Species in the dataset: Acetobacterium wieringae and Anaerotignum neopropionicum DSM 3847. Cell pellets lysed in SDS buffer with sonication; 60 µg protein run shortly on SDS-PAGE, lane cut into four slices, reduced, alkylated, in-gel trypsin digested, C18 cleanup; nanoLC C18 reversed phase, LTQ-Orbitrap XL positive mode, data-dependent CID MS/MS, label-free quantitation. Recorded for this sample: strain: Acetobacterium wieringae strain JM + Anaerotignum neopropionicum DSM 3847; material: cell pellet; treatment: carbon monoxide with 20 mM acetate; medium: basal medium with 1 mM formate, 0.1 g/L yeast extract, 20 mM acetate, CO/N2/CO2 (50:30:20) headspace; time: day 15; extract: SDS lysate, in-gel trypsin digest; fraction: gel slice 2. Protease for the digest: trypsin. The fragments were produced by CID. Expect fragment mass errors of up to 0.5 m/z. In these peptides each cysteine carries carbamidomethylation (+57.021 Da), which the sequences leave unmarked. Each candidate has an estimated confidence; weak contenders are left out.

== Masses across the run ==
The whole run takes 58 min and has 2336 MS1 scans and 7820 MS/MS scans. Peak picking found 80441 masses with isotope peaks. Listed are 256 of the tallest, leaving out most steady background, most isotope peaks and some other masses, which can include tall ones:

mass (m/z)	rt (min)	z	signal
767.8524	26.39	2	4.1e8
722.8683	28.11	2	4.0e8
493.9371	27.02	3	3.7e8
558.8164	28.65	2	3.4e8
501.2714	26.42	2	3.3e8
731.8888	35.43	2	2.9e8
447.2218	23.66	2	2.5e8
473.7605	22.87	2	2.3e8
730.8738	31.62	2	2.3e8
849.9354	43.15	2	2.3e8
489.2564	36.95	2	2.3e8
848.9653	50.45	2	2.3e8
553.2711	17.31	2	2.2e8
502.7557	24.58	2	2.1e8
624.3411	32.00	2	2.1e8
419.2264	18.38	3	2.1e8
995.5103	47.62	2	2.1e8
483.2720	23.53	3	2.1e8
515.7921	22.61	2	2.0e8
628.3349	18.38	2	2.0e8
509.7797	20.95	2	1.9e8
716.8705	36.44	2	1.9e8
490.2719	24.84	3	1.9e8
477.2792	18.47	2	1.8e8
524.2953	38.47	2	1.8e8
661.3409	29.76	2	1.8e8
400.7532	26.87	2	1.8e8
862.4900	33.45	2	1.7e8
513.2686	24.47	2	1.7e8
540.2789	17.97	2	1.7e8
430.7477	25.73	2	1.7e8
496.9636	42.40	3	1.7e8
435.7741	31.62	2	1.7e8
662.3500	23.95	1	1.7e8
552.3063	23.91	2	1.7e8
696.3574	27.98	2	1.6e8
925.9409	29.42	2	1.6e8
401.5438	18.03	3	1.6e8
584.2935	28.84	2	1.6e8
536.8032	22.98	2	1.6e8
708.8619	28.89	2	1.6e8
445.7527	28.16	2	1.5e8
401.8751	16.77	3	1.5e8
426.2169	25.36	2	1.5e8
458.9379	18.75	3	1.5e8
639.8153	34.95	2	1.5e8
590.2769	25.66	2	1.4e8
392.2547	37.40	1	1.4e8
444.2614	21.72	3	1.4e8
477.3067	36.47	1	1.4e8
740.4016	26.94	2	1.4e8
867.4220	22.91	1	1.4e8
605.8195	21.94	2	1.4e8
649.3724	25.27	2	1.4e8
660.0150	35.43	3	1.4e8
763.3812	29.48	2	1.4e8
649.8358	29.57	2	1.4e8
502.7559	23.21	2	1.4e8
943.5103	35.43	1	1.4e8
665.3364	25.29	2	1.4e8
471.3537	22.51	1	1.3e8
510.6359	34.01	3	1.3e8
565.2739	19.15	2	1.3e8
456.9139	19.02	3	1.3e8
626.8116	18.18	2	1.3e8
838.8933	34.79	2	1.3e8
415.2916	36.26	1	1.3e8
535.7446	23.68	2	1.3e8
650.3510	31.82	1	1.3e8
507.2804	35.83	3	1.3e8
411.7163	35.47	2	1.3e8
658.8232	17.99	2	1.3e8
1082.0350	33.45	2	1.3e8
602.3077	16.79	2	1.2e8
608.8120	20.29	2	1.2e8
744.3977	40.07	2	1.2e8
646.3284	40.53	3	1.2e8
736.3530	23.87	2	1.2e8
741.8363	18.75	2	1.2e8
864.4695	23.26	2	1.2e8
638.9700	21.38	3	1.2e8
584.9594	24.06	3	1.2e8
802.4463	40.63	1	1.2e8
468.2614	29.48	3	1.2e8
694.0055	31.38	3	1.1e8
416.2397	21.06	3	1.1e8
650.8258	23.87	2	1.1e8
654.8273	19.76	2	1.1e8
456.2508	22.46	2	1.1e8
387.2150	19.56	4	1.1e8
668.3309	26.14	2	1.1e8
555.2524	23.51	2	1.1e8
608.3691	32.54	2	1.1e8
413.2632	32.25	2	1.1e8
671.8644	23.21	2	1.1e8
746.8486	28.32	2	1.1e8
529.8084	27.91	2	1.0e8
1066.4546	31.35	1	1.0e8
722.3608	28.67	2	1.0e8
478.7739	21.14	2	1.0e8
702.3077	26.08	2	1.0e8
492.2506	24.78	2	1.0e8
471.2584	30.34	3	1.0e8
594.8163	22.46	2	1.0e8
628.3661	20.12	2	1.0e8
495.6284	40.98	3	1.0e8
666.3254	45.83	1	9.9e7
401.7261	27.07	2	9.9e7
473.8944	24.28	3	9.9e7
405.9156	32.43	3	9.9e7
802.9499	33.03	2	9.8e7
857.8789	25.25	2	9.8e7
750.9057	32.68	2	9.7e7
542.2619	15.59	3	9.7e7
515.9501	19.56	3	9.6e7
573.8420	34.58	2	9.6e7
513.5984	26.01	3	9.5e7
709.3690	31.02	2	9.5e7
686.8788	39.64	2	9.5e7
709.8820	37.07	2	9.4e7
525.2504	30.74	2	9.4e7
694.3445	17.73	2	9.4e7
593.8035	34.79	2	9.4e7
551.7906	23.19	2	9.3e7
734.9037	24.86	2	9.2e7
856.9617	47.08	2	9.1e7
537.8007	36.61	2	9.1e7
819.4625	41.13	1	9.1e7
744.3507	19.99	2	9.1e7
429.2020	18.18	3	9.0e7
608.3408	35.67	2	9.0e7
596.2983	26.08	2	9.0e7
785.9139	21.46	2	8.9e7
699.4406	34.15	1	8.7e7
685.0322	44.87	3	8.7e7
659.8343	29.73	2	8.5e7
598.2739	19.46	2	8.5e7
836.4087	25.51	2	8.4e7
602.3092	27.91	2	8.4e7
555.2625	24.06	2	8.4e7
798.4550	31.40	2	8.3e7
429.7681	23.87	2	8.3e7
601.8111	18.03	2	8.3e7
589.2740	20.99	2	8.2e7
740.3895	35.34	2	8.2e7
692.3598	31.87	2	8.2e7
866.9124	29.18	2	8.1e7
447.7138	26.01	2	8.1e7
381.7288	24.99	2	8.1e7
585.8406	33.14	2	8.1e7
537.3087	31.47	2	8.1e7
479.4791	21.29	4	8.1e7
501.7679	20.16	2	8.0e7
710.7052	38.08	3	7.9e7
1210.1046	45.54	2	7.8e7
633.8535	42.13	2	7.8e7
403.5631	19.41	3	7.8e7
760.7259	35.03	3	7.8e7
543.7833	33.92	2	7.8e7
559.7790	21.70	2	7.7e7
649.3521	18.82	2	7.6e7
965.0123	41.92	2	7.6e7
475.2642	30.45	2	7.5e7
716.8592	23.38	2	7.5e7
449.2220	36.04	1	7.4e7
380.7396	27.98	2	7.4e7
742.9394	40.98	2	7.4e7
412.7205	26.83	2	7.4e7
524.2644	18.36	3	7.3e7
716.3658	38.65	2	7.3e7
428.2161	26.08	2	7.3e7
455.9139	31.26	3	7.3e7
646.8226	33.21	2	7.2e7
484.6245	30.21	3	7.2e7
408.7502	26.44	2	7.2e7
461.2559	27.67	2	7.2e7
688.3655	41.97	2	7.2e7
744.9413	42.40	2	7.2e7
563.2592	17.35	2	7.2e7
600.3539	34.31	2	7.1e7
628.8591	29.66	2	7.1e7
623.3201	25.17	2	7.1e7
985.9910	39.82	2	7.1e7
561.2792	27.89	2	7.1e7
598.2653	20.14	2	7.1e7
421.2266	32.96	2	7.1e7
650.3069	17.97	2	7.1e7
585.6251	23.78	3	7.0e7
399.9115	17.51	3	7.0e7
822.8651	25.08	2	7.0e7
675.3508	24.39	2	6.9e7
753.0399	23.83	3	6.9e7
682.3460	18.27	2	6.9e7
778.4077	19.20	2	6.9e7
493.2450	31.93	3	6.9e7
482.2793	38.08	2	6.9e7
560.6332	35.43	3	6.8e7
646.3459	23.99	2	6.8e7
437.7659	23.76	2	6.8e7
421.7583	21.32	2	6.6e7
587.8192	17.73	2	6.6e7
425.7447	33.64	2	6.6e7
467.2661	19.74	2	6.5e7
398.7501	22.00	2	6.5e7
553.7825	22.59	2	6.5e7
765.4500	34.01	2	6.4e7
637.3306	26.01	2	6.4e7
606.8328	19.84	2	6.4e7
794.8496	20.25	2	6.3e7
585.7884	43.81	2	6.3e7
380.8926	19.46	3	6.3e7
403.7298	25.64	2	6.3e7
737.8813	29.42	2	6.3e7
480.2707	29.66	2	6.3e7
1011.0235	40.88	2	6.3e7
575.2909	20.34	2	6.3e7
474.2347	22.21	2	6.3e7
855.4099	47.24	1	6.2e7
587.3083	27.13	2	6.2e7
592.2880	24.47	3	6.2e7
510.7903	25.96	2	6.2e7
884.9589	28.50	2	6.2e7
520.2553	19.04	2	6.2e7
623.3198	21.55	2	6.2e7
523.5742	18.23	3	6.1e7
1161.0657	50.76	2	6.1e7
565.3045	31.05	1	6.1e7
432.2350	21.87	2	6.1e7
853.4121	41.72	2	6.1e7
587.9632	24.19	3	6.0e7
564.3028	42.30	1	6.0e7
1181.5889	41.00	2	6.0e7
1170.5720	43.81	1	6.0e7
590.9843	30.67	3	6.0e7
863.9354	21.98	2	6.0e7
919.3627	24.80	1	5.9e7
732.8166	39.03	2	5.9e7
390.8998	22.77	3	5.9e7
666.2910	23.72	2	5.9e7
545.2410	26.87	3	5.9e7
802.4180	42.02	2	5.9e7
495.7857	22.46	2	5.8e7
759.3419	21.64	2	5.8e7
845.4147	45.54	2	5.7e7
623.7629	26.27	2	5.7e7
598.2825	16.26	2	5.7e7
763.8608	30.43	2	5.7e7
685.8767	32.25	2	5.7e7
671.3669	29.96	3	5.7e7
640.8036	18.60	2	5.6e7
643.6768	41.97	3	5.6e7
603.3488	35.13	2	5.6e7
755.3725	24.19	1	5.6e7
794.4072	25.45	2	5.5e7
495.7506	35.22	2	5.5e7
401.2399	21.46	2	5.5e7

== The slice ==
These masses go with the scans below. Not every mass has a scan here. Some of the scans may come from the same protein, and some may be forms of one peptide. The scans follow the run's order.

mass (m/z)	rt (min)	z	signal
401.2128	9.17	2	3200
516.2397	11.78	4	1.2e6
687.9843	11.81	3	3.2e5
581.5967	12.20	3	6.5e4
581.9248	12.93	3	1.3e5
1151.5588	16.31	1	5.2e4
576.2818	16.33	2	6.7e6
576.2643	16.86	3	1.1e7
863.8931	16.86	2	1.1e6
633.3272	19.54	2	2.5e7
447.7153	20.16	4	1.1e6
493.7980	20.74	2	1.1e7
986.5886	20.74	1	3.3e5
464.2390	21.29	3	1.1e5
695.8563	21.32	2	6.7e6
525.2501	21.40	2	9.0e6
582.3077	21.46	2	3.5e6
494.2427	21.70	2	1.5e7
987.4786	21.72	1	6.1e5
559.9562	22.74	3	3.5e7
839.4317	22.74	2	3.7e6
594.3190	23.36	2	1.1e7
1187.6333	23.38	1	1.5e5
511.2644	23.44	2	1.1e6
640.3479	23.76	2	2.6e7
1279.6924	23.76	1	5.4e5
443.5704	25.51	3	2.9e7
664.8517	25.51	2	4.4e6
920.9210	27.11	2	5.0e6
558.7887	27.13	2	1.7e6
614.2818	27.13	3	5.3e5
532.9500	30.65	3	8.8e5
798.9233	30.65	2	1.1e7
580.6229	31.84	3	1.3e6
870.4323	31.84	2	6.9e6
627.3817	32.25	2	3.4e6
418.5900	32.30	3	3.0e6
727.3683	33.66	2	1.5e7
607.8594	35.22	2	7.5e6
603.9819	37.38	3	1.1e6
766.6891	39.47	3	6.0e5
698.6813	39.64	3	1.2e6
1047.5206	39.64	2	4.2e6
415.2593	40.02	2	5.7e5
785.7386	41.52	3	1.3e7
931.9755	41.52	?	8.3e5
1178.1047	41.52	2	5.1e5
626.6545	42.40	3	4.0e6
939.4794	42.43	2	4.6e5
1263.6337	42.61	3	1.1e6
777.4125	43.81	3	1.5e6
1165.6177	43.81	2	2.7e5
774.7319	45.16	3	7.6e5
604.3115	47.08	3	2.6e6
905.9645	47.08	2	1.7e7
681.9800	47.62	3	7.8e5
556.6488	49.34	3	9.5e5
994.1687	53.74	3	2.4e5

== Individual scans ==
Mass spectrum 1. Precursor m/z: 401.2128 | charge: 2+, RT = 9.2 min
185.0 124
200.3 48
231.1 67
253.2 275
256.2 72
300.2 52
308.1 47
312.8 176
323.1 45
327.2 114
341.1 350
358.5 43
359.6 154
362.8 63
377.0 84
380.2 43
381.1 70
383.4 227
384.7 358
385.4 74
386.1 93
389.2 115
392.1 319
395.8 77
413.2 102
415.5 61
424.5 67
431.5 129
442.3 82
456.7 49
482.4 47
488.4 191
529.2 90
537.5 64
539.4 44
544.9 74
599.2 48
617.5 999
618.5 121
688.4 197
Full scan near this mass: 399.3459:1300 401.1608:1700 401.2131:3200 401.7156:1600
Rank 1: IAGEAANR
Assignment confidence: 95%
Protein: Aminotransferase class I/II-fold pyridoxal phosphate-dependent enzyme (LNN31_13345, A0ABY6HB71, Acetobacterium wieringae)
Ions assigned:
ion	m/z
b2	185.0
p-H2O++	392.1
y4	431.5
b5	442.3
y6	617.5
y6 iso1	618.5
y7	688.4

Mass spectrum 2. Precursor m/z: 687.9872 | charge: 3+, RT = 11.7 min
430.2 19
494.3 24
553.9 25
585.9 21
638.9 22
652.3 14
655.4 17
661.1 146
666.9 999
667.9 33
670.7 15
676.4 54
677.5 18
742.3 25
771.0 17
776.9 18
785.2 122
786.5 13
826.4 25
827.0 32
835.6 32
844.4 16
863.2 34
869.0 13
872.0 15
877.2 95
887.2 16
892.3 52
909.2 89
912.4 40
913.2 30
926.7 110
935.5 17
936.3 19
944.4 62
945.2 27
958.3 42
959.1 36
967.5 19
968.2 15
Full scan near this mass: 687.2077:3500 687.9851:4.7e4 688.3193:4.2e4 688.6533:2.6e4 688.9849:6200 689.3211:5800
Rank 1: YRNQNSENNRYETM(+15.99)VK
Assignment confidence: 99%
Protein: Flagellar hook-associated protein 1 (flgK, A0A5D0WP00, Acetobacterium wieringae)
Ions assigned:
ion	m/z
y4	494.3
y9++	585.9
b10++	638.9
b5	676.4
b5 iso1	677.5
b12++	785.2
b13++	835.6
b7	892.3
b14++	909.2

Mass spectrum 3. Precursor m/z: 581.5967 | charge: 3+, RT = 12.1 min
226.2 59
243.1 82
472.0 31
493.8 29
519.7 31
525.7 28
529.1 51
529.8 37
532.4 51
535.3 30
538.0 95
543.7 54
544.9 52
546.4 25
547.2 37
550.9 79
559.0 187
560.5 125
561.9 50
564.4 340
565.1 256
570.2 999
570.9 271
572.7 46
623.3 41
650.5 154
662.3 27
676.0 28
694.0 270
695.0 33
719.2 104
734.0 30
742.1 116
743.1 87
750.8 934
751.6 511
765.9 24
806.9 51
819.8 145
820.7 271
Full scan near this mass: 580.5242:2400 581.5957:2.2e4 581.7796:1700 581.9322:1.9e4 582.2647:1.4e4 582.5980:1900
Rank 1: NQNSENNRYETM(+15.99)VK
Assignment confidence: 99%
Protein: Flagellar hook-associated protein 1 (flgK, A0A5D0WP00, Acetobacterium wieringae)
Ions assigned:
ion	m/z
b2	243.1
y7++	472.0
y5	623.3
y10++	650.5
b11++	676.0
y11++	694.0
y12++	750.8

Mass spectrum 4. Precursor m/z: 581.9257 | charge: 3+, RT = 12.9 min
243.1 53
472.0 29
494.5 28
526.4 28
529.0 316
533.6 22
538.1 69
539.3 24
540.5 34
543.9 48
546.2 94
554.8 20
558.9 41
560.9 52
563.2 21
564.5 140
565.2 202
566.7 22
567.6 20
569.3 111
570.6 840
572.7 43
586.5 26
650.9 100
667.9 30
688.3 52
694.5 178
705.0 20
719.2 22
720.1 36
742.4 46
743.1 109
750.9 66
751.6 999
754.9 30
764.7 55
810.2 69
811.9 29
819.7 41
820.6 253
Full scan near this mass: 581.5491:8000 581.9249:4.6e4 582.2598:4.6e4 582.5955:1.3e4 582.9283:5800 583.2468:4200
Against scan 3, this peptide measures about 0.99 Da heavier. Recurring here: scan 3's b2, y7++, y10++ and y11++.
Rank 1: NQNSEN(+0.98)NRYETM(+15.99)VK
Assignment confidence: 75%
Alternative assignments: NQNSENN(+0.98)RYETM(+15.99)VK, probability 20%
The doubt is over which residue is modified.
Protein: Flagellar hook-associated protein 1 (flgK, A0A5D0WP00, Acetobacterium wieringae)
Ions assigned for the first candidate:
ion	m/z
b2	243.1
y7++	472.0
y8++	529.0
y9++	586.5
y10++	650.9
b6	688.3
y11++	694.5
y12++	751.6

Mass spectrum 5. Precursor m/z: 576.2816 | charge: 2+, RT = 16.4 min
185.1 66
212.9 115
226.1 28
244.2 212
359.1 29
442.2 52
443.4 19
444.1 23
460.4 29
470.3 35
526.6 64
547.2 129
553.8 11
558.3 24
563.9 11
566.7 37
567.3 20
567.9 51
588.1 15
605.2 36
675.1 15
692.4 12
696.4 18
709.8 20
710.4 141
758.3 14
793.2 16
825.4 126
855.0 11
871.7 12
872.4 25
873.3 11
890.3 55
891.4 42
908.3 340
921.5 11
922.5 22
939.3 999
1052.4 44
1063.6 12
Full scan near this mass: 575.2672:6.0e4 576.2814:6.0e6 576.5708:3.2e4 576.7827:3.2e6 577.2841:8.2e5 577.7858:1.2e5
Rank 1: VLNDYSTDPK
Assignment confidence: 99%
Protein: Flagellar hook-associated protein 1 (flgK, A0A5D0WP00, Acetobacterium wieringae)
Ions assigned:
ion	m/z
a2	185.1
b2	212.9
y2-H2O	226.1
y2	244.2
y3	359.1
y4	460.4
y8++	470.3
y9++	526.6
y5	547.2
p-H2O++	567.3
b5	605.2
y6	710.4
y7	825.4
b8-H2O	890.3
b8	908.3
y8-NH3	922.5
y8	939.3
y9	1052.4

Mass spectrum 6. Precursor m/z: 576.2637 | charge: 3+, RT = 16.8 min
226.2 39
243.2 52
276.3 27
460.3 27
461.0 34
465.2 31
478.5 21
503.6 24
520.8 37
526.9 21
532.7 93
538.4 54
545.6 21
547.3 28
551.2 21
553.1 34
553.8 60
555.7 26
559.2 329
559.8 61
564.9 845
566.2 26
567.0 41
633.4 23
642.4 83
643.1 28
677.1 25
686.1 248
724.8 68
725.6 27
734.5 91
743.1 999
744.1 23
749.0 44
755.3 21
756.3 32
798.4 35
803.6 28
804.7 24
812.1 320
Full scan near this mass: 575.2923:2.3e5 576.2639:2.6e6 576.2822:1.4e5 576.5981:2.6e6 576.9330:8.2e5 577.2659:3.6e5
Relative to scan 3, the neutral mass is about 16.00 Da lighter. The peaks in common include scan 3's b2. Shifted by that mass, divided by the ion's charge: that scan's y10++ to 642.4, y11++ to 686.1, y12++ to 743.1.
Rank 1: NQNSENNRYETMVK
Assignment confidence: 90%
Protein: Flagellar hook-associated protein 1 (flgK, A0A5D0WP00, Acetobacterium wieringae)
Ions assigned:
ion	m/z
b2	243.2
y4-H2O	460.3
y8++	520.8
y13-H2O+++ or y13-NH3+++	532.7
y10++	642.4
y11++	686.1
y12++	743.1

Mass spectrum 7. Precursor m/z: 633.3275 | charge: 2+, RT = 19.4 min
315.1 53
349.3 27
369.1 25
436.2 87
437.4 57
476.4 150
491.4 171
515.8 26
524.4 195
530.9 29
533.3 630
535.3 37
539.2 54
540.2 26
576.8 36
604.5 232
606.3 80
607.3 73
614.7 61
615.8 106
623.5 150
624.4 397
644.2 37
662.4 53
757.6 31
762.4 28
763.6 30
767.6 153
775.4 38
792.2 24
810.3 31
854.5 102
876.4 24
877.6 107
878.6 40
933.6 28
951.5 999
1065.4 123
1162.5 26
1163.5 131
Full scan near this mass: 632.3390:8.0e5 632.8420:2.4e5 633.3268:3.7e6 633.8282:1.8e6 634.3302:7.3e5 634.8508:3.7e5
Rank 1: LSNPSYINTTR
Assignment confidence: 99%
Protein: Flagellar hook-associated protein 1 (flgK, A0A5D0WP00, Acetobacterium wieringae)
Ions assigned:
ion	m/z
b3	315.1
y8++	476.4
y4	491.4
y9-H2O++	524.4
y9++	533.3
y10++	576.8
y5	604.5
p-H2O++	624.4
b6	662.4
b7-H2O	757.6
y6	767.6
b7	775.4
y7	854.5
y8-H2O	933.6
y8	951.5
y9	1065.4

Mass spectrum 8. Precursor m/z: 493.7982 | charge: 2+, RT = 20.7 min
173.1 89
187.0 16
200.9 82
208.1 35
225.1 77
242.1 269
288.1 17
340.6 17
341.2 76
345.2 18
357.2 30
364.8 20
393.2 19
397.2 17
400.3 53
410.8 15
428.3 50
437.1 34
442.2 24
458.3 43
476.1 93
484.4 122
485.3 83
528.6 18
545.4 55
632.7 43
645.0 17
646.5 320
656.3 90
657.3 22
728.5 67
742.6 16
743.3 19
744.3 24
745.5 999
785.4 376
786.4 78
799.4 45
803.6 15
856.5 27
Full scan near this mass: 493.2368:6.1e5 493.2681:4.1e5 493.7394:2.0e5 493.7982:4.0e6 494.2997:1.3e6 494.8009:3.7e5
Rank 1: IQVTSTPLK
Assignment confidence: 99%
Protein: Flavin reductase (FXB42_07425, A0A5D0WNT1, Acetobacterium wieringae)
Ions assigned:
ion	m/z
b2-NH3	225.1
b2	242.1
b3	341.2
y3	357.2
y8-H2O++	428.3
b4	442.2
y4	458.3
y5	545.4
y6	646.5
y7-NH3	728.5
y7	745.5
y8-NH3	856.5

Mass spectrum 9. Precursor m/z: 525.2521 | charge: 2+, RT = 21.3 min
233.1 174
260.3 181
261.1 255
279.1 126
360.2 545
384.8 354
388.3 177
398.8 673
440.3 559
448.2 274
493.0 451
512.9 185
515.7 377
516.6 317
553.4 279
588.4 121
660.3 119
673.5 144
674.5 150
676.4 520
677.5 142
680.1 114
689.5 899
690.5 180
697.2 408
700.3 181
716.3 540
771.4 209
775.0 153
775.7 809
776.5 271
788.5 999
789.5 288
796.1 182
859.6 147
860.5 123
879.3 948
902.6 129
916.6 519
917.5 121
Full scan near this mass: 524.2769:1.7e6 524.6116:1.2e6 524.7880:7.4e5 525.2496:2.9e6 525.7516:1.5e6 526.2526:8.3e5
Rank 1: GIYYYNEK
Assignment confidence: 80%
Protein: Flagellar hook-associated protein 1 (flgK, A0A5D0WP00, Acetobacterium wieringae), if the peptide is right
Ions assigned:
ion	m/z
y6++	440.3
y4	553.4
b5	660.3
y5	716.3
y6	879.3

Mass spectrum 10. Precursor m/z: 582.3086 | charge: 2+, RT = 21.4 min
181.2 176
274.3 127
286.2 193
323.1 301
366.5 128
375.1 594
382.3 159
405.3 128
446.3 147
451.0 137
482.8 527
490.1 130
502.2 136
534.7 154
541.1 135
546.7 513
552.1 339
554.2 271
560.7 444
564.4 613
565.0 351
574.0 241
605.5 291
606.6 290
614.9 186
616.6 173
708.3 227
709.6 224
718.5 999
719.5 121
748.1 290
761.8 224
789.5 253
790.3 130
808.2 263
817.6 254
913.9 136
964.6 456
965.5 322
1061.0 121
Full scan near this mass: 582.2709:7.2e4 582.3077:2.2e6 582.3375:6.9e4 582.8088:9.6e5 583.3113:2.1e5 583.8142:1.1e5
Rank 1: AQM(+15.99)VIETSLR
Assignment confidence: 99%
Protein: Aminotransferase class I/II-fold pyridoxal phosphate-dependent enzyme (LNN31_13345, A0ABY6HB71, Acetobacterium wieringae)
Ions assigned:
ion	m/z
y3	375.1
b4	446.3
y8++	482.8
y9++	546.7
y5	605.5
y6	718.5
y6 iso1	719.5
b7	789.5
y7	817.6
y8	964.6
y8 iso1	965.5

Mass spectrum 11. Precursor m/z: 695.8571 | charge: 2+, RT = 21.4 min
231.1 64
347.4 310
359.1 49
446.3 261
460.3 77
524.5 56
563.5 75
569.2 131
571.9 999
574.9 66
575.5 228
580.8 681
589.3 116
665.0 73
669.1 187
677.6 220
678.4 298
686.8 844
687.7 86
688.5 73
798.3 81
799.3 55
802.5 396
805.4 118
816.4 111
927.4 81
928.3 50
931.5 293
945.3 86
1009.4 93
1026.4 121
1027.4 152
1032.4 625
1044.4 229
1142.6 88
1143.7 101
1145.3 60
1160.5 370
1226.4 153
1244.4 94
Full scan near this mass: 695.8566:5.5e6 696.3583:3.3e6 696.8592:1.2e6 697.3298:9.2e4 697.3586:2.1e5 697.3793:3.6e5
Rank 1: TEQTENLEVTVK
Assignment confidence: 99%
Protein: Flagellar hook-associated protein 1 (flgK, A0A5D0WP00, Acetobacterium wieringae)
Ions assigned:
ion	m/z
b2	231.1
y3	347.4
b3	359.1
y4	446.3
b4	460.3
y5	575.5
y10++	580.8
b5	589.3
p-H2O++	686.8
b7-H2O	798.3
y7	802.5
b7	816.4
b8-H2O	927.4
y8	931.5
b8	945.3
b9-H2O	1026.4
b9-NH3	1027.4
y9	1032.4
b9	1044.4
y10-H2O	1142.6
y10-NH3	1143.7
b10	1145.3
y10	1160.5
b11-H2O	1226.4
b11	1244.4

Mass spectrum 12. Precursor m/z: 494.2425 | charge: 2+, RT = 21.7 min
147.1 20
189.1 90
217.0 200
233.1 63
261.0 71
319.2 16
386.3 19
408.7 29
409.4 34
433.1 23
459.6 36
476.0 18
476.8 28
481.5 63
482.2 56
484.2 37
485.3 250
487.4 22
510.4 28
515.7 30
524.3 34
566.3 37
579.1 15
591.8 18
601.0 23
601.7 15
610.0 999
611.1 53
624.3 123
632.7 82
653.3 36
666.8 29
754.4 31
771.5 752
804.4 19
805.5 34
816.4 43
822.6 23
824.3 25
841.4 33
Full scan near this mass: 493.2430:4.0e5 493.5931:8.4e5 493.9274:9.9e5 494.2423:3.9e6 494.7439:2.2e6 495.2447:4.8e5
Rank 1: SEFNTYVK
Assignment confidence: 99%
Protein: Flagellar hook-associated protein 1 (flgK, A0A5D0WP00, Acetobacterium wieringae)
Ions assigned:
ion	m/z
y1	147.1
a2	189.1
b2	217.0
y3	409.4
p-H2O++	485.3
y4	510.4
y5	624.3
y6-NH3	754.4
y6	771.5
b7-NH3	824.3
b7	841.4

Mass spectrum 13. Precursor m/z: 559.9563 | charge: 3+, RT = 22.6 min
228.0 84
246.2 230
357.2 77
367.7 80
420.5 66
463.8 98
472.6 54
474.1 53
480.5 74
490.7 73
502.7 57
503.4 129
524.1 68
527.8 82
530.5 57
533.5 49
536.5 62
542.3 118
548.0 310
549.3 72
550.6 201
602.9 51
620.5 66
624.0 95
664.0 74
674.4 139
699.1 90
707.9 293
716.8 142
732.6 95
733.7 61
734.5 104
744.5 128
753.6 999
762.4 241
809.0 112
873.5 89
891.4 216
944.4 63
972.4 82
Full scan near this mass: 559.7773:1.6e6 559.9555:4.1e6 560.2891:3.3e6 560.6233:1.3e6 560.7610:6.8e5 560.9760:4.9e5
Rank 1: ATGTTQLRDPYIDAR
Assignment confidence: 99%
Protein: Flagellar hook-associated protein 1 (flgK, A0A5D0WP00, Acetobacterium wieringae)
Ions assigned:
ion	m/z
y2-H2O	228.0
y2	246.2
y6++ or y9-H2O+++	367.7
b9-H2O++	463.8
b9++	472.6
y4	474.1
y8++	503.4
y14+++	536.5
b6-H2O	542.3
b11++	602.9
y10++	624.0
y11++	674.4
b13-H2O++	707.9
b13++	716.8
y6	734.5
y13++	753.6
b9	944.4

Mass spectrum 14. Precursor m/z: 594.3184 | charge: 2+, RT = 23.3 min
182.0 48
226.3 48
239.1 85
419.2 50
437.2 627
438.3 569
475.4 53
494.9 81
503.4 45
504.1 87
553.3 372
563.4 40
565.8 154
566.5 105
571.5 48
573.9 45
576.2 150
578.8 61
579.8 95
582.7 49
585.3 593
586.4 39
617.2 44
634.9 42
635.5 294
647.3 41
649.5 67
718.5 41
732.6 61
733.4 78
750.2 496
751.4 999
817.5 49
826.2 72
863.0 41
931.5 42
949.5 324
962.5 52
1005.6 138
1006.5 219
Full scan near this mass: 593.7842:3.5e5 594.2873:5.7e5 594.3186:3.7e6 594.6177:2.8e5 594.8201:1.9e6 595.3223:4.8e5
Rank 1: KPVIDPTPTGY
Assignment confidence: 99%
Protein: Flagellar hook-associated protein 1 (flgK, A0A5D0WP00, Acetobacterium wieringae)
Ions assigned:
ion	m/z
y1	182.0
y2	239.1
y4-H2O	419.2
y4	437.2
b10-H2O++	494.9
b10++	504.1
b5	553.3
p-H2O++	585.3
b7-H2O	733.4
y7	750.2
b7	751.4
b9-H2O	931.5
b9	949.5
y9	962.5
b10	1006.5

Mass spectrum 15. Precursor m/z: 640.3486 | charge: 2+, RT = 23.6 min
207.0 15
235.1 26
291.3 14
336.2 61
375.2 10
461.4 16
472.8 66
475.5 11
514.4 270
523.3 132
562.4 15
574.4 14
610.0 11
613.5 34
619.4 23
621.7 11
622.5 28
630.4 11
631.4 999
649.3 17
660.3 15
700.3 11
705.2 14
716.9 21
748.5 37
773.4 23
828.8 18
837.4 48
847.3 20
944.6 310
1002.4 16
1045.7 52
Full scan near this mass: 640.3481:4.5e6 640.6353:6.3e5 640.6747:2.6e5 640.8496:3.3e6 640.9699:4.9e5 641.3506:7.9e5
Rank 1: YATPVVSTGLGSK
Assignment confidence: 99%
Protein: Flagellar hook-associated protein 1 (flgK, A0A5D0WP00, Acetobacterium wieringae)
Ions assigned:
ion	m/z
b2	235.1
b3	336.2
y10++	472.8
b5-H2O or y11-H2O++	514.4
y11++	523.3
b6-H2O	613.5
y8	748.5
y10	944.6
y11	1045.7

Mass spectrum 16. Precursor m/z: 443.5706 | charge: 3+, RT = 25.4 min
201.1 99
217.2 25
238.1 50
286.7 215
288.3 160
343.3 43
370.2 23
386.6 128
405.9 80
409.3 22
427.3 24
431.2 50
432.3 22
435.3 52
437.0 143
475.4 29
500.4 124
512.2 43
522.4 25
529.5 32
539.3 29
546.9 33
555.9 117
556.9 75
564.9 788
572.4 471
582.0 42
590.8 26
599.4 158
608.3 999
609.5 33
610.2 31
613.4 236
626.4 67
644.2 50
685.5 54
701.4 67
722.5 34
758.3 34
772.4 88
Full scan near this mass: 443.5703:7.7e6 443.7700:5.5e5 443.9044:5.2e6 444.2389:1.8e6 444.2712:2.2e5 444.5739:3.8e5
Rank 1: ISENLSIPHYR
Assignment confidence: 99%
Protein: Flagellar hook-associated protein 1 (flgK, A0A5D0WP00, Acetobacterium wieringae)
Ions assigned:
ion	m/z
b2	201.1
y4++	286.7
y5++	343.3
y6++	386.6
y10+++	405.9
y3	475.4
y8++	500.4
b5-H2O	539.3
y9-H2O++	555.9
y9++	564.9
y4	572.4
y10-H2O++	599.4
y10++	608.3
b6	644.2
y5	685.5
y6	772.4

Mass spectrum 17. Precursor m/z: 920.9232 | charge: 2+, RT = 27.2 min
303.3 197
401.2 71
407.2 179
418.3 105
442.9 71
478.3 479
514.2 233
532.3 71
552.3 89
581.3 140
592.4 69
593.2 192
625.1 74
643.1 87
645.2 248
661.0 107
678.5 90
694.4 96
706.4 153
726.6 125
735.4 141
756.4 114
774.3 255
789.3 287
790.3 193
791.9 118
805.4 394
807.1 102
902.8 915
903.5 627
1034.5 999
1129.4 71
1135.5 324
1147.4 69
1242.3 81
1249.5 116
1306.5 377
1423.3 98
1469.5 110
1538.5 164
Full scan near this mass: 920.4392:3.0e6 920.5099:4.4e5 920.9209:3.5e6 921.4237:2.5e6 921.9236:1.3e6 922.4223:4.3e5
Rank 1: EEIYGNTPNELYDQR
Assignment confidence: 99%
Protein: Flagellar hook-associated protein 1 (flgK, A0A5D0WP00, Acetobacterium wieringae)
Ions assigned:
ion	m/z
y2	303.3
y3-NH3	401.2
y3	418.3
y4	581.3
b5	592.4
y10++	625.1
a6	678.5
y5	694.4
b6	706.4
y12++	735.4
b7-H2O	789.3
y13++	791.9
y6-H2O	805.4
b7	807.1
y8	1034.5
b10-H2O	1129.4
y9	1135.5
b10	1147.4
y10	1249.5
y11	1306.5
y12	1469.5
b13	1538.5

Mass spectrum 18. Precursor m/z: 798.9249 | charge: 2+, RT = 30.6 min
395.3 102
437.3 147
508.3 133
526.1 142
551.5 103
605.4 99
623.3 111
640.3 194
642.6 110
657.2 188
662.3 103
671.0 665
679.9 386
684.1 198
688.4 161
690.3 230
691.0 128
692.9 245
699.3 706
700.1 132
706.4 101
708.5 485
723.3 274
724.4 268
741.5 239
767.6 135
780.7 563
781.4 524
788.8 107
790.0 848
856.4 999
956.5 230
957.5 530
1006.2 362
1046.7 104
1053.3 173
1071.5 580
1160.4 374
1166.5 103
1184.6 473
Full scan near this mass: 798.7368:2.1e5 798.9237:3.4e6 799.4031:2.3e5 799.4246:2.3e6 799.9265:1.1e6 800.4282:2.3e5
Rank 1: VLTVLNTPAHNPTGY
Assignment confidence: 99%
Protein: Aminotransferase class I/II-fold pyridoxal phosphate-dependent enzyme (LNN31_13345, A0ABY6HB71, Acetobacterium wieringae)
Ions assigned:
ion	m/z
b4-H2O	395.3
y4	437.3
b5-H2O	508.3
b6-NH3	623.3
b6	640.3
b13++	679.9
y6	688.4
y13++	692.9
b14++	708.5
b7	741.5
p-H2O++	790.0
y8	856.4
y9	957.5
b10	1046.7
y10	1071.5
y11	1184.6

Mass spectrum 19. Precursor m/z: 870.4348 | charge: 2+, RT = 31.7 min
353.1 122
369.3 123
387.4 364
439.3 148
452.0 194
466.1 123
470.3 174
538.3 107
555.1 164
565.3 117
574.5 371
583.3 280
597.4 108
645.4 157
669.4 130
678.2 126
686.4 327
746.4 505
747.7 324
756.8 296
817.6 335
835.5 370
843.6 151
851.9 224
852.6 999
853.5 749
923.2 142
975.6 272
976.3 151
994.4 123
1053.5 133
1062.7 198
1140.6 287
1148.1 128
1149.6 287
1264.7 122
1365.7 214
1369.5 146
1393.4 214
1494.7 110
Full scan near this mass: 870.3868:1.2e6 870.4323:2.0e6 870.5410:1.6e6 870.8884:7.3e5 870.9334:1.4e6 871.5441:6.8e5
Rank 1: NLFTDSSGTATANLTAR
Assignment confidence: 99%
Protein: Flagellar hook-associated protein 1 (flgK, A0A5D0WP00, Acetobacterium wieringae)
Ions assigned:
ion	m/z
y5	574.5
y6	645.4
b6	678.2
y7	746.4
y15++	756.8
y8	817.6
y10	975.6
b10	994.4
y11	1062.7
y12	1149.6
y13	1264.7
y14	1365.7
b15	1494.7

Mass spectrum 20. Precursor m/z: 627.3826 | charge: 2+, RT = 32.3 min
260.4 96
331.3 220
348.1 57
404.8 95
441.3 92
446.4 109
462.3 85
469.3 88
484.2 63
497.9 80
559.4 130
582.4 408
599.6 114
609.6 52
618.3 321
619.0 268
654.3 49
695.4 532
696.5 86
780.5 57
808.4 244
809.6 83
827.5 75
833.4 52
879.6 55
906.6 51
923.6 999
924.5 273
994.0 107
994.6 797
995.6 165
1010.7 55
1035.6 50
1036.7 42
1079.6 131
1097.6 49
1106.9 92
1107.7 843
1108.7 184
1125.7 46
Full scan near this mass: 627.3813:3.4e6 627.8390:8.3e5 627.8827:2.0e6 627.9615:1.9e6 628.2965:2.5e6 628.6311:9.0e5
Rank 1: RSPQLILDAIK
Assignment confidence: 99%
Protein: Aminotransferase class I/II-fold pyridoxal phosphate-dependent enzyme (LNN31_13345, A0ABY6HB71, Acetobacterium wieringae)
Ions assigned:
ion	m/z
y2	260.4
y3	331.3
b7++	404.8
a4	441.3
y4	446.4
b8++	462.3
b4	469.3
b9++	497.9
y5	559.4
b5	582.4
p-H2O++	618.3
b6	695.4
b6 iso1	696.5
a7	780.5
b7	808.4
b7 iso1	809.6
b8-NH3	906.6
b8	923.6
b8 iso1	924.5
b9	994.6
b9 iso1	995.6
y9	1010.7
y10-H2O or a10	1079.6
y10	1097.6
b10	1107.7
b10 iso1	1108.7

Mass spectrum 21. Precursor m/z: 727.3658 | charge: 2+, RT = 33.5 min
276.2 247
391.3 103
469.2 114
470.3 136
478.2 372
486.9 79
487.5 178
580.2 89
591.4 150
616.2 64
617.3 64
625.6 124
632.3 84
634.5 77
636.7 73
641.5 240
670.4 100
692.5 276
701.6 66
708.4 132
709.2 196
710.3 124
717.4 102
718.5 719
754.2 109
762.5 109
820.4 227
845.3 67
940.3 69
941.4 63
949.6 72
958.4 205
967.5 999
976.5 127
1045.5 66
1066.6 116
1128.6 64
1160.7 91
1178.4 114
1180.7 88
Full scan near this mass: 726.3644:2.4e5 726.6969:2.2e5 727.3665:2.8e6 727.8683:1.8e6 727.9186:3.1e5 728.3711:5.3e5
Rank 1: TATNVFQTISDTR
Assignment confidence: 99%
Protein: Flagellar hook-associated protein 1 (flgK, A0A5D0WP00, Acetobacterium wieringae)
Ions assigned:
ion	m/z
y2	276.2
y3	391.3
b5-H2O	469.2
b5-NH3	470.3
y4	478.2
b5	487.5
y5	591.4
b6-H2O	616.2
b6-NH3	617.3
b6	634.5
y11++	641.5
y6	692.5
p-H2O++	718.5
b7	762.5
y7	820.4
b8-H2O	845.3
y8-H2O	949.6
y8	967.5
b9	976.5
b10-H2O	1045.5
y9	1066.6
b11-H2O	1160.7
b11	1178.4
y10	1180.7

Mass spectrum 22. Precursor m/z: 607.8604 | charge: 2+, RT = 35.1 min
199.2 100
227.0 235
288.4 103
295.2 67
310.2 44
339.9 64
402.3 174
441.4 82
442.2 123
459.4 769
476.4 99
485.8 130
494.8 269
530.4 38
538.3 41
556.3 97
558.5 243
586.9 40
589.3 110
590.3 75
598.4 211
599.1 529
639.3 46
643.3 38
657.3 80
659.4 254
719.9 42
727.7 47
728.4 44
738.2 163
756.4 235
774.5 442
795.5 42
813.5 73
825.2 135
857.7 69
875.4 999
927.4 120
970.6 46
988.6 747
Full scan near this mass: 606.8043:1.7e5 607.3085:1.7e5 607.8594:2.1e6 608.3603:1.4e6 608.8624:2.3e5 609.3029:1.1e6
Rank 1: LLITDTVGNLR
Assignment confidence: 99%
Protein: Flagellar hook-associated protein 1 (flgK, A0A5D0WP00, Acetobacterium wieringae)
Ions assigned:
ion	m/z
a2	199.2
b2	227.0
y2	288.4
y3	402.3
b4	441.4
y4-NH3	442.2
y4	459.4
y9-H2O++	485.8
y9++	494.8
b5-H2O	538.3
b5	556.3
y5	558.5
p-H2O++	599.1
b6-H2O	639.3
b6	657.3
y6	659.4
a7	728.4
b7	756.4
y7	774.5
b8-H2O	795.5
b8	813.5
y8-H2O	857.7
y8	875.4
b9	927.4
y9-H2O	970.6
y9	988.6

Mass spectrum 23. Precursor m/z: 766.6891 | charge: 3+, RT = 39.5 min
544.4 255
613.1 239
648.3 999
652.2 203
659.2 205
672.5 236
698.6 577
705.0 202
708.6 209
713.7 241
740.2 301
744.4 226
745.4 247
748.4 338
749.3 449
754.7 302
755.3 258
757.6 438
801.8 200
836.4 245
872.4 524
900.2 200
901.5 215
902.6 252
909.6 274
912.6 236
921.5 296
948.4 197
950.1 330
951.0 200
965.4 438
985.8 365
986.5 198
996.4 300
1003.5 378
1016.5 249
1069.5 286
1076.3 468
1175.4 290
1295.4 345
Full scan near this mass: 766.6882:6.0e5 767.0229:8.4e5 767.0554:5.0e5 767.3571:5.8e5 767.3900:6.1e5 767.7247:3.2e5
Rank 1: IFSNDELYNQAMAEQSFYK
Assignment confidence: 90%
Protein: Aminotransferase class I/II-fold pyridoxal phosphate-dependent enzyme (LNN31_13345, A0ABY6HB71, Acetobacterium wieringae)
Ions assigned:
ion	m/z
y4	544.4
b10++	613.1
b11++	648.3
y11++	659.2
y5	672.5
b12-H2O++	705.0
b12++	713.7
b13++	749.3
y7	872.4
b16-H2O++	912.6
b16++	921.5
b8-NH3	965.4
y8	1003.5
b18++	1076.3

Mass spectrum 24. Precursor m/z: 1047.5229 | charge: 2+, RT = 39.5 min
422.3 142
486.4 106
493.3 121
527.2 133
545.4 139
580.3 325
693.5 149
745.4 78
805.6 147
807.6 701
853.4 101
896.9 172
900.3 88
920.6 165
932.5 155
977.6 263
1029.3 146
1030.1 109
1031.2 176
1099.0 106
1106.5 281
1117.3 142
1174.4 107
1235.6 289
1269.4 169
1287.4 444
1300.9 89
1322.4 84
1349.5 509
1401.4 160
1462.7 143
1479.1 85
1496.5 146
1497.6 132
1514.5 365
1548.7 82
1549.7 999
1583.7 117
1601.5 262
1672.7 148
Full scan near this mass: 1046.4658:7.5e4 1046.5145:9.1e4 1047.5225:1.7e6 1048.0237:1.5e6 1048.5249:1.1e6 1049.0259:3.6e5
Rank 1: DSVSGVSLNEEGINLSAFQK
Assignment confidence: 99%
Protein: Flagellar hook-associated protein 1 (flgK, A0A5D0WP00, Acetobacterium wieringae)
Ions assigned:
ion	m/z
y3	422.3
y4	493.3
b6-H2O	527.2
b6	545.4
y5	580.3
y6	693.5
b8	745.4
y7	807.6
y16++	853.4
y17++	896.9
y8	920.6
y9	977.6
y10	1106.5
b11	1117.3
b12	1174.4
y11	1235.6
b13-H2O	1269.4
b13	1287.4
y12	1349.5
b14	1401.4
y13	1462.7
b15	1514.5
y14	1549.7
b16-H2O	1583.7
b16	1601.5
b17	1672.7

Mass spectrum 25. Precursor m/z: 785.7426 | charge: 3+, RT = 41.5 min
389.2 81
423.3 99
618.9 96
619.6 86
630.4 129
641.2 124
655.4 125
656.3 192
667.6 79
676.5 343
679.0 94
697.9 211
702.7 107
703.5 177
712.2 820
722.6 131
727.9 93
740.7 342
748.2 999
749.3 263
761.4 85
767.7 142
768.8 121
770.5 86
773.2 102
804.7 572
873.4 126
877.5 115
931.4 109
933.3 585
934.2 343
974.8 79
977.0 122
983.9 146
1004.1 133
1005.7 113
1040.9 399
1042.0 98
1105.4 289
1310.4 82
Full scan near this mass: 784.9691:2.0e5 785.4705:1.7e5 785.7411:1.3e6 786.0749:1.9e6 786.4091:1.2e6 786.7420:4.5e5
Rank 1: GLPNHLIADYSGLAGQPDFLEK
Assignment confidence: 90%
Protein: Aminotransferase class I/II-fold pyridoxal phosphate-dependent enzyme (LNN31_13345, A0ABY6HB71, Acetobacterium wieringae)
Ions assigned:
ion	m/z
y3	389.2
b12++	619.6
b13++	676.5
b14++	712.2
b15++	740.7
y6	748.2
y6 iso1	749.3
y14++	770.5
b16++	804.7
b9	931.4
y8	933.3
y8 iso1	934.2
b19-H2O++	974.8
b19++	983.9
b20++	1040.9
b21++	1105.4

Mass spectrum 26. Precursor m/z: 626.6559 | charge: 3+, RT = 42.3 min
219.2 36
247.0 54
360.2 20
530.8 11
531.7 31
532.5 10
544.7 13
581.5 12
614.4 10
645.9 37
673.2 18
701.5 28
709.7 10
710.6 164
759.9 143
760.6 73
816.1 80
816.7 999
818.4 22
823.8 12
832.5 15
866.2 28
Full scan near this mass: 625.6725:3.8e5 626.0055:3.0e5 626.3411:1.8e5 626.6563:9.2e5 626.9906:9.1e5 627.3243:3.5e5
Rank 1: FVLVEEVEDGLTDKER
Assignment confidence: 99%
Protein: Flavin reductase (FXB42_07425, A0A5D0WNT1, Acetobacterium wieringae)
Ions assigned:
ion	m/z
a2	219.2
b2	247.0
y9++	531.7
y11++	645.9
y12-H2O++	701.5
y12++	710.6
y13++	759.9
y14++	816.7
y7	818.4
y15++	866.2

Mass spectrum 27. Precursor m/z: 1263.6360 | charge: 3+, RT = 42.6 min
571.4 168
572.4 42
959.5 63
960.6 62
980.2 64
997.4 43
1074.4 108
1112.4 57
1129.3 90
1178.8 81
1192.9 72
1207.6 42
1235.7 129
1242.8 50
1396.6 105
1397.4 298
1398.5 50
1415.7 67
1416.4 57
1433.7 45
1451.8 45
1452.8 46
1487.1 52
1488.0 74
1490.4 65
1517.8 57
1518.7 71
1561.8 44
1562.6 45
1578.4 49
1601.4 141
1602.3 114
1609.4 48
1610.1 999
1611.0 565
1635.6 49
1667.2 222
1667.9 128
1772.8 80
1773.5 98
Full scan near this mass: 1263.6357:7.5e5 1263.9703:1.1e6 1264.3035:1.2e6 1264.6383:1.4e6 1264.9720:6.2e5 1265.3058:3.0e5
Rank 1: ITIENPSGGQPILIVDNDKYAEM(+15.99)SLDATTDPLDVK
Assignment confidence: 90%
Protein: Flagellar hook-associated protein 1 (flgK, A0A5D0WP00, Acetobacterium wieringae)
Ions assigned:
ion	m/z
y5 or b5	571.4
y9	959.5
b10	997.4
y10	1074.4
y20++	1129.3
y21++	1178.8
b12	1207.6
y25++	1396.6
b14	1433.7
y28++	1517.8
y30++ or b30++	1610.1
y31++	1667.2
b33++	1772.8

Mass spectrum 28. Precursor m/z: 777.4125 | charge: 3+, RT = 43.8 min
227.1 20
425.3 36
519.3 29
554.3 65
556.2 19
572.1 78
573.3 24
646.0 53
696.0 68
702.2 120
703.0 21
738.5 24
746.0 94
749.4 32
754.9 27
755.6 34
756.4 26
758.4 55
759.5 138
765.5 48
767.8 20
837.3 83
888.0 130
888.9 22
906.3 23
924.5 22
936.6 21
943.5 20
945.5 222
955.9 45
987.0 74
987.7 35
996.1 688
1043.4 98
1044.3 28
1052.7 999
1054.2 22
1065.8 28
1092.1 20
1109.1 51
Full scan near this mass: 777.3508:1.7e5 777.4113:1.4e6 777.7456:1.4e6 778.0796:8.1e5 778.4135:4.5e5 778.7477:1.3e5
Against scan 22, the neutral mass is about 1115.51 Da heavier. The peaks in common include that scan's b2 and b5. Moved by the same mass, divided by the ion's charge: that scan's y9++ to 1052.7 (y20++ here).
Rank 1: LLITDTVGNLRDDANSLVTDGK
Assignment confidence: 99%
Protein: Flagellar hook-associated protein 1 (flgK, A0A5D0WP00, Acetobacterium wieringae)
Ions assigned:
ion	m/z
b2	227.1
y5	519.3
b5	556.2
y12++	646.0
y20+++ or y13++	702.2
b7-H2O	738.5
b14++	749.4
y14++	759.5
y16++	837.3
y17++	888.0
y18-H2O++	936.6
y18++	945.5
b18++	955.9
y19-H2O++	987.0
y19++	996.1
y20-H2O++	1043.4
y20++	1052.7
y21++	1109.1

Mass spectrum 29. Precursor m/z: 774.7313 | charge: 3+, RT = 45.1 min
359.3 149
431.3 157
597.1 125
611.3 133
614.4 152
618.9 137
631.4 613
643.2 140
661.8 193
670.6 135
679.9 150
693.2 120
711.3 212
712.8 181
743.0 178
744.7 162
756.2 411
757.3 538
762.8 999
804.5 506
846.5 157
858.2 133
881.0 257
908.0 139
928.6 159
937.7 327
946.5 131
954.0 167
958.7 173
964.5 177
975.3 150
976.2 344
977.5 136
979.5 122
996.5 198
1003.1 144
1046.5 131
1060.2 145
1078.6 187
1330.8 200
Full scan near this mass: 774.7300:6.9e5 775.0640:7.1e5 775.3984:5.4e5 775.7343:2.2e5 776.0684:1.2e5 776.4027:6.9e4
Rank 1: DDANSLVTDGKLEGYLSIINGK
Assignment confidence: 90%
Protein: Flagellar hook-associated protein 1 (flgK, A0A5D0WP00, Acetobacterium wieringae)
Ions assigned:
ion	m/z
y4	431.3
y6-NH3	614.4
y6	631.4
b13++	679.9
y15++	804.5
b16++	846.5
b17-H2O++	881.0
b18-H2O++	937.7
b18++ or y9-H2O	946.5
y18++	954.0
y9	964.5
b19++	1003.1
y20++	1046.5
b20++	1060.2

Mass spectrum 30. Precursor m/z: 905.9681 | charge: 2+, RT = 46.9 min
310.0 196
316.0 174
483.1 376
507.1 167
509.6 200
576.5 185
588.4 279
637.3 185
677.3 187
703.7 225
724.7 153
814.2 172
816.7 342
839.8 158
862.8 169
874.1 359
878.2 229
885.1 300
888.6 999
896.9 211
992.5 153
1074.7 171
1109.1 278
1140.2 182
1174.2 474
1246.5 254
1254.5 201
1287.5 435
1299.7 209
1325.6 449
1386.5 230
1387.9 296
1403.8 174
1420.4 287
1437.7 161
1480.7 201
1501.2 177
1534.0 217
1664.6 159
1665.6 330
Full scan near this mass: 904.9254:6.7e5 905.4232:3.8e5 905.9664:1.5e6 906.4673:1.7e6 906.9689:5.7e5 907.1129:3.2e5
Rank 1: YFNVLDENLDTIINK
Assignment confidence: 99%
Protein: Flagellar hook-associated protein 1 (flgK, A0A5D0WP00, Acetobacterium wieringae)
Ions assigned:
ion	m/z
b4-NH3	507.1
y5	588.4
b5	637.3
y7	816.7
p-H2O++	896.9
y10	1174.2
y11	1287.5
y12	1386.5
b12	1437.7
b14	1664.6

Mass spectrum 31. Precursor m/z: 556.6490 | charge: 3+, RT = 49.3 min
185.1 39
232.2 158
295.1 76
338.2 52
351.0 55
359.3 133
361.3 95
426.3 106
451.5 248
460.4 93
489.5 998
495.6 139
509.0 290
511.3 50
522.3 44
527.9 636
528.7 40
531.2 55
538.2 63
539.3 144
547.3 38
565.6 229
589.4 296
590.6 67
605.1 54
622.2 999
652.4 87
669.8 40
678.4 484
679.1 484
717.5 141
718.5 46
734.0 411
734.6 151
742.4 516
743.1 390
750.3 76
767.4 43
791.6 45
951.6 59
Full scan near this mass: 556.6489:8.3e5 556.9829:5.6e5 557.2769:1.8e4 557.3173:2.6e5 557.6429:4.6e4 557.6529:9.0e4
Rank 1: SPQLILDAIKEVEGR
Assignment confidence: 99%
Protein: Aminotransferase class I/II-fold pyridoxal phosphate-dependent enzyme (LNN31_13345, A0ABY6HB71, Acetobacterium wieringae)
Ions assigned:
ion	m/z
b2	185.1
y2	232.2
y6++	359.3
y3	361.3
b4	426.3
y8++	451.5
y4	460.4
y13+++	495.6
y9++	509.0
y14+++	527.9
b5	539.3
y10++	565.6
y5	589.4
b11++	605.1
y11++	622.2
b6	652.4
y12++	678.4
y6	717.5
y6 iso1	718.5
y13++	742.4
b7	767.4
b9	951.6

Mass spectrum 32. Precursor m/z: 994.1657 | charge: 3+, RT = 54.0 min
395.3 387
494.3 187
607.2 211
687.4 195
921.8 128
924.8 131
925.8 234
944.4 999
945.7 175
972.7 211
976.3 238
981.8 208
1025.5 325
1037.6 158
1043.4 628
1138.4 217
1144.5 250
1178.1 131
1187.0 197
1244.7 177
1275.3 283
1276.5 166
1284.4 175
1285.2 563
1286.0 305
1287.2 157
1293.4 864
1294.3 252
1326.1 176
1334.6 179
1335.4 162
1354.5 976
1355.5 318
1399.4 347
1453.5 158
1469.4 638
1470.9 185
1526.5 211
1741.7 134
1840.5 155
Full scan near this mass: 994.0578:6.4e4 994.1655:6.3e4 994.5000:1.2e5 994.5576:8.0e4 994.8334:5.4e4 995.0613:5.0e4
Rank 1: TKELGPEAVINSTIGALM(+15.99)DDDGELVTFK via the M+1 peak
Assignment confidence: 65%
Alternative assignments: TKELGPEAVIN(+0.98)STIGALM(+15.99)DDDGELVTFK, probability 20%
The extra dalton could be deamidation or an isotope peak.
Protein: Aminotransferase class I/II-fold pyridoxal phosphate-dependent enzyme (LNN31_13345, A0ABY6HB71, Acetobacterium wieringae)
Ions assigned for the first candidate:
ion	m/z
y3	395.3
y4	494.3
y5	607.2
b18++	921.8
y10	1138.4
b23++	1187.0
y11	1285.2
y11 iso1	1286.0
b25++	1293.4
b26-H2O++	1334.6
b14	1453.5
y13	1469.4
y14	1526.5

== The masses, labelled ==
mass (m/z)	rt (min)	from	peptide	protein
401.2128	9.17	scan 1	IAGEAANR	Aminotransferase class I/II-fold pyridoxal phosphate-dependent enzyme (A0ABY6HB71)
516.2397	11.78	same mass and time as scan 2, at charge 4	YRNQNSENNRYETM(+15.99)VK	flgK
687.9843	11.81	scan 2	YRNQNSENNRYETM(+15.99)VK	flgK
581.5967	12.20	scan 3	NQNSENNRYETM(+15.99)VK	flgK
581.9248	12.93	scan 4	NQNSEN(+0.98)NRYETM(+15.99)VK (site uncertain)	flgK
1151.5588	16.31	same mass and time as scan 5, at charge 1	VLNDYSTDPK	flgK
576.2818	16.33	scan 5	VLNDYSTDPK	flgK
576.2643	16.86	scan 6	NQNSENNRYETMVK	flgK
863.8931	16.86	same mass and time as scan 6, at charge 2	NQNSENNRYETMVK	flgK
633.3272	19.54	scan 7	LSNPSYINTTR	flgK
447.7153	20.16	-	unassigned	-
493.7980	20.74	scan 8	IQVTSTPLK	Flavin reductase (A0A5D0WNT1)
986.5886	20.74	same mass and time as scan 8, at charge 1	IQVTSTPLK	Flavin reductase (A0A5D0WNT1)
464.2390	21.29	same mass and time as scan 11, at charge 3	TEQTENLEVTVK	flgK
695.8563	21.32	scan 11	TEQTENLEVTVK	flgK
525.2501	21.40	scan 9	GIYYYNEK (uncertain)	flgK, if the peptide is right
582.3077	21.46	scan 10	AQM(+15.99)VIETSLR	Aminotransferase class I/II-fold pyridoxal phosphate-dependent enzyme (A0ABY6HB71)
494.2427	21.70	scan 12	SEFNTYVK	flgK
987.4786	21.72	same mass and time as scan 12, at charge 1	SEFNTYVK	flgK
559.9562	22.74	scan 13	ATGTTQLRDPYIDAR	flgK
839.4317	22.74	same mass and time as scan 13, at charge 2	ATGTTQLRDPYIDAR	flgK
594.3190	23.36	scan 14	KPVIDPTPTGY	flgK
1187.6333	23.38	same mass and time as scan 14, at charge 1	KPVIDPTPTGY	flgK
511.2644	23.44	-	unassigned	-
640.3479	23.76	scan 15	YATPVVSTGLGSK	flgK
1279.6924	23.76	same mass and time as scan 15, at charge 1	YATPVVSTGLGSK	flgK
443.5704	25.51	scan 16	ISENLSIPHYR	flgK
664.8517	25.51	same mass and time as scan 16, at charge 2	ISENLSIPHYR	flgK
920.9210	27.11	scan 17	EEIYGNTPNELYDQR	flgK
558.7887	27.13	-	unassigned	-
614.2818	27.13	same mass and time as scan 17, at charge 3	EEIYGNTPNELYDQR	flgK
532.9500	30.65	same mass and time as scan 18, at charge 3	VLTVLNTPAHNPTGY	Aminotransferase class I/II-fold pyridoxal phosphate-dependent enzyme (A0ABY6HB71)
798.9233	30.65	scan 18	VLTVLNTPAHNPTGY	Aminotransferase class I/II-fold pyridoxal phosphate-dependent enzyme (A0ABY6HB71)
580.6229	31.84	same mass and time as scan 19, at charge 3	NLFTDSSGTATANLTAR	flgK
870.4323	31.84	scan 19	NLFTDSSGTATANLTAR	flgK
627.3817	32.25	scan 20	RSPQLILDAIK	Aminotransferase class I/II-fold pyridoxal phosphate-dependent enzyme (A0ABY6HB71)
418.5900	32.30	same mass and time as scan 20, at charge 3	RSPQLILDAIK	Aminotransferase class I/II-fold pyridoxal phosphate-dependent enzyme (A0ABY6HB71)
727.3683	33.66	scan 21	TATNVFQTISDTR	flgK
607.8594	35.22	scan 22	LLITDTVGNLR	flgK
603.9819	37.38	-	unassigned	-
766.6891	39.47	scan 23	IFSNDELYNQAMAEQSFYK	Aminotransferase class I/II-fold pyridoxal phosphate-dependent enzyme (A0ABY6HB71)
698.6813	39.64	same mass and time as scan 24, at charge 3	DSVSGVSLNEEGINLSAFQK	flgK
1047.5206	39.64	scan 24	DSVSGVSLNEEGINLSAFQK	flgK
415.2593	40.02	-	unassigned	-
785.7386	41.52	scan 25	GLPNHLIADYSGLAGQPDFLEK	Aminotransferase class I/II-fold pyridoxal phosphate-dependent enzyme (A0ABY6HB71)
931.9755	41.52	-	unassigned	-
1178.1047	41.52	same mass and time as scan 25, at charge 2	GLPNHLIADYSGLAGQPDFLEK	Aminotransferase class I/II-fold pyridoxal phosphate-dependent enzyme (A0ABY6HB71)
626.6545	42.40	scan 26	FVLVEEVEDGLTDKER	Flavin reductase (A0A5D0WNT1)
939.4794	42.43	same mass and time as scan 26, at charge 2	FVLVEEVEDGLTDKER	Flavin reductase (A0A5D0WNT1)
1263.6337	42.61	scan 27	ITIENPSGGQPILIVDNDKYAEM(+15.99)SLDATTDPLDVK	flgK
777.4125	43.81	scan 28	LLITDTVGNLRDDANSLVTDGK	flgK
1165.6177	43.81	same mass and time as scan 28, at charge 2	LLITDTVGNLRDDANSLVTDGK	flgK
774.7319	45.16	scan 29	DDANSLVTDGKLEGYLSIINGK	flgK
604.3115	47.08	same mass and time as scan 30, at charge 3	YFNVLDENLDTIINK	flgK
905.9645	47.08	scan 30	YFNVLDENLDTIINK	flgK
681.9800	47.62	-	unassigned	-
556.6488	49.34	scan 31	SPQLILDAIKEVEGR	Aminotransferase class I/II-fold pyridoxal phosphate-dependent enzyme (A0ABY6HB71)
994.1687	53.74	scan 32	TKELGPEAVINSTIGALM(+15.99)DDDGELVTFK via the M+1 peak (uncertain)	Aminotransferase class I/II-fold pyridoxal phosphate-dependent enzyme (A0ABY6HB71)

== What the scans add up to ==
- Scans 1, 10, 18, 20, 23, 25, 31 and 32: 8 peptides of Aminotransferase class I/II-fold pyridoxal phosphate-dependent enzyme (LNN31_13345, A0ABY6HB71, Acetobacterium wieringae). These scans cover residues 4-13, 23-58, 66-87, 180-194, 313-331 and 403-418 of its 418 residues.
- Scans 2, 3, 4, 5, 6, 7, 11, 12, 13, 14, 15, 16, 17, 19, 21, 22, 24, 27, 28, 29 and 30: 19 peptides of Flagellar hook-associated protein 1 (flgK, A0A5D0WP00, Acetobacterium wieringae). These scans cover residues 56-99, 166-185, 197-211, 234-312, 361-387, 396-417, 477-509 and 517-531 of its 534 residues. Scan 9 may belong here too.
- Scans 8 and 26: 2 peptides of Flavin reductase (FXB42_07425, A0A5D0WNT1, Acetobacterium wieringae). These scans cover residues 80-95 and 129-137 of its 248 residues.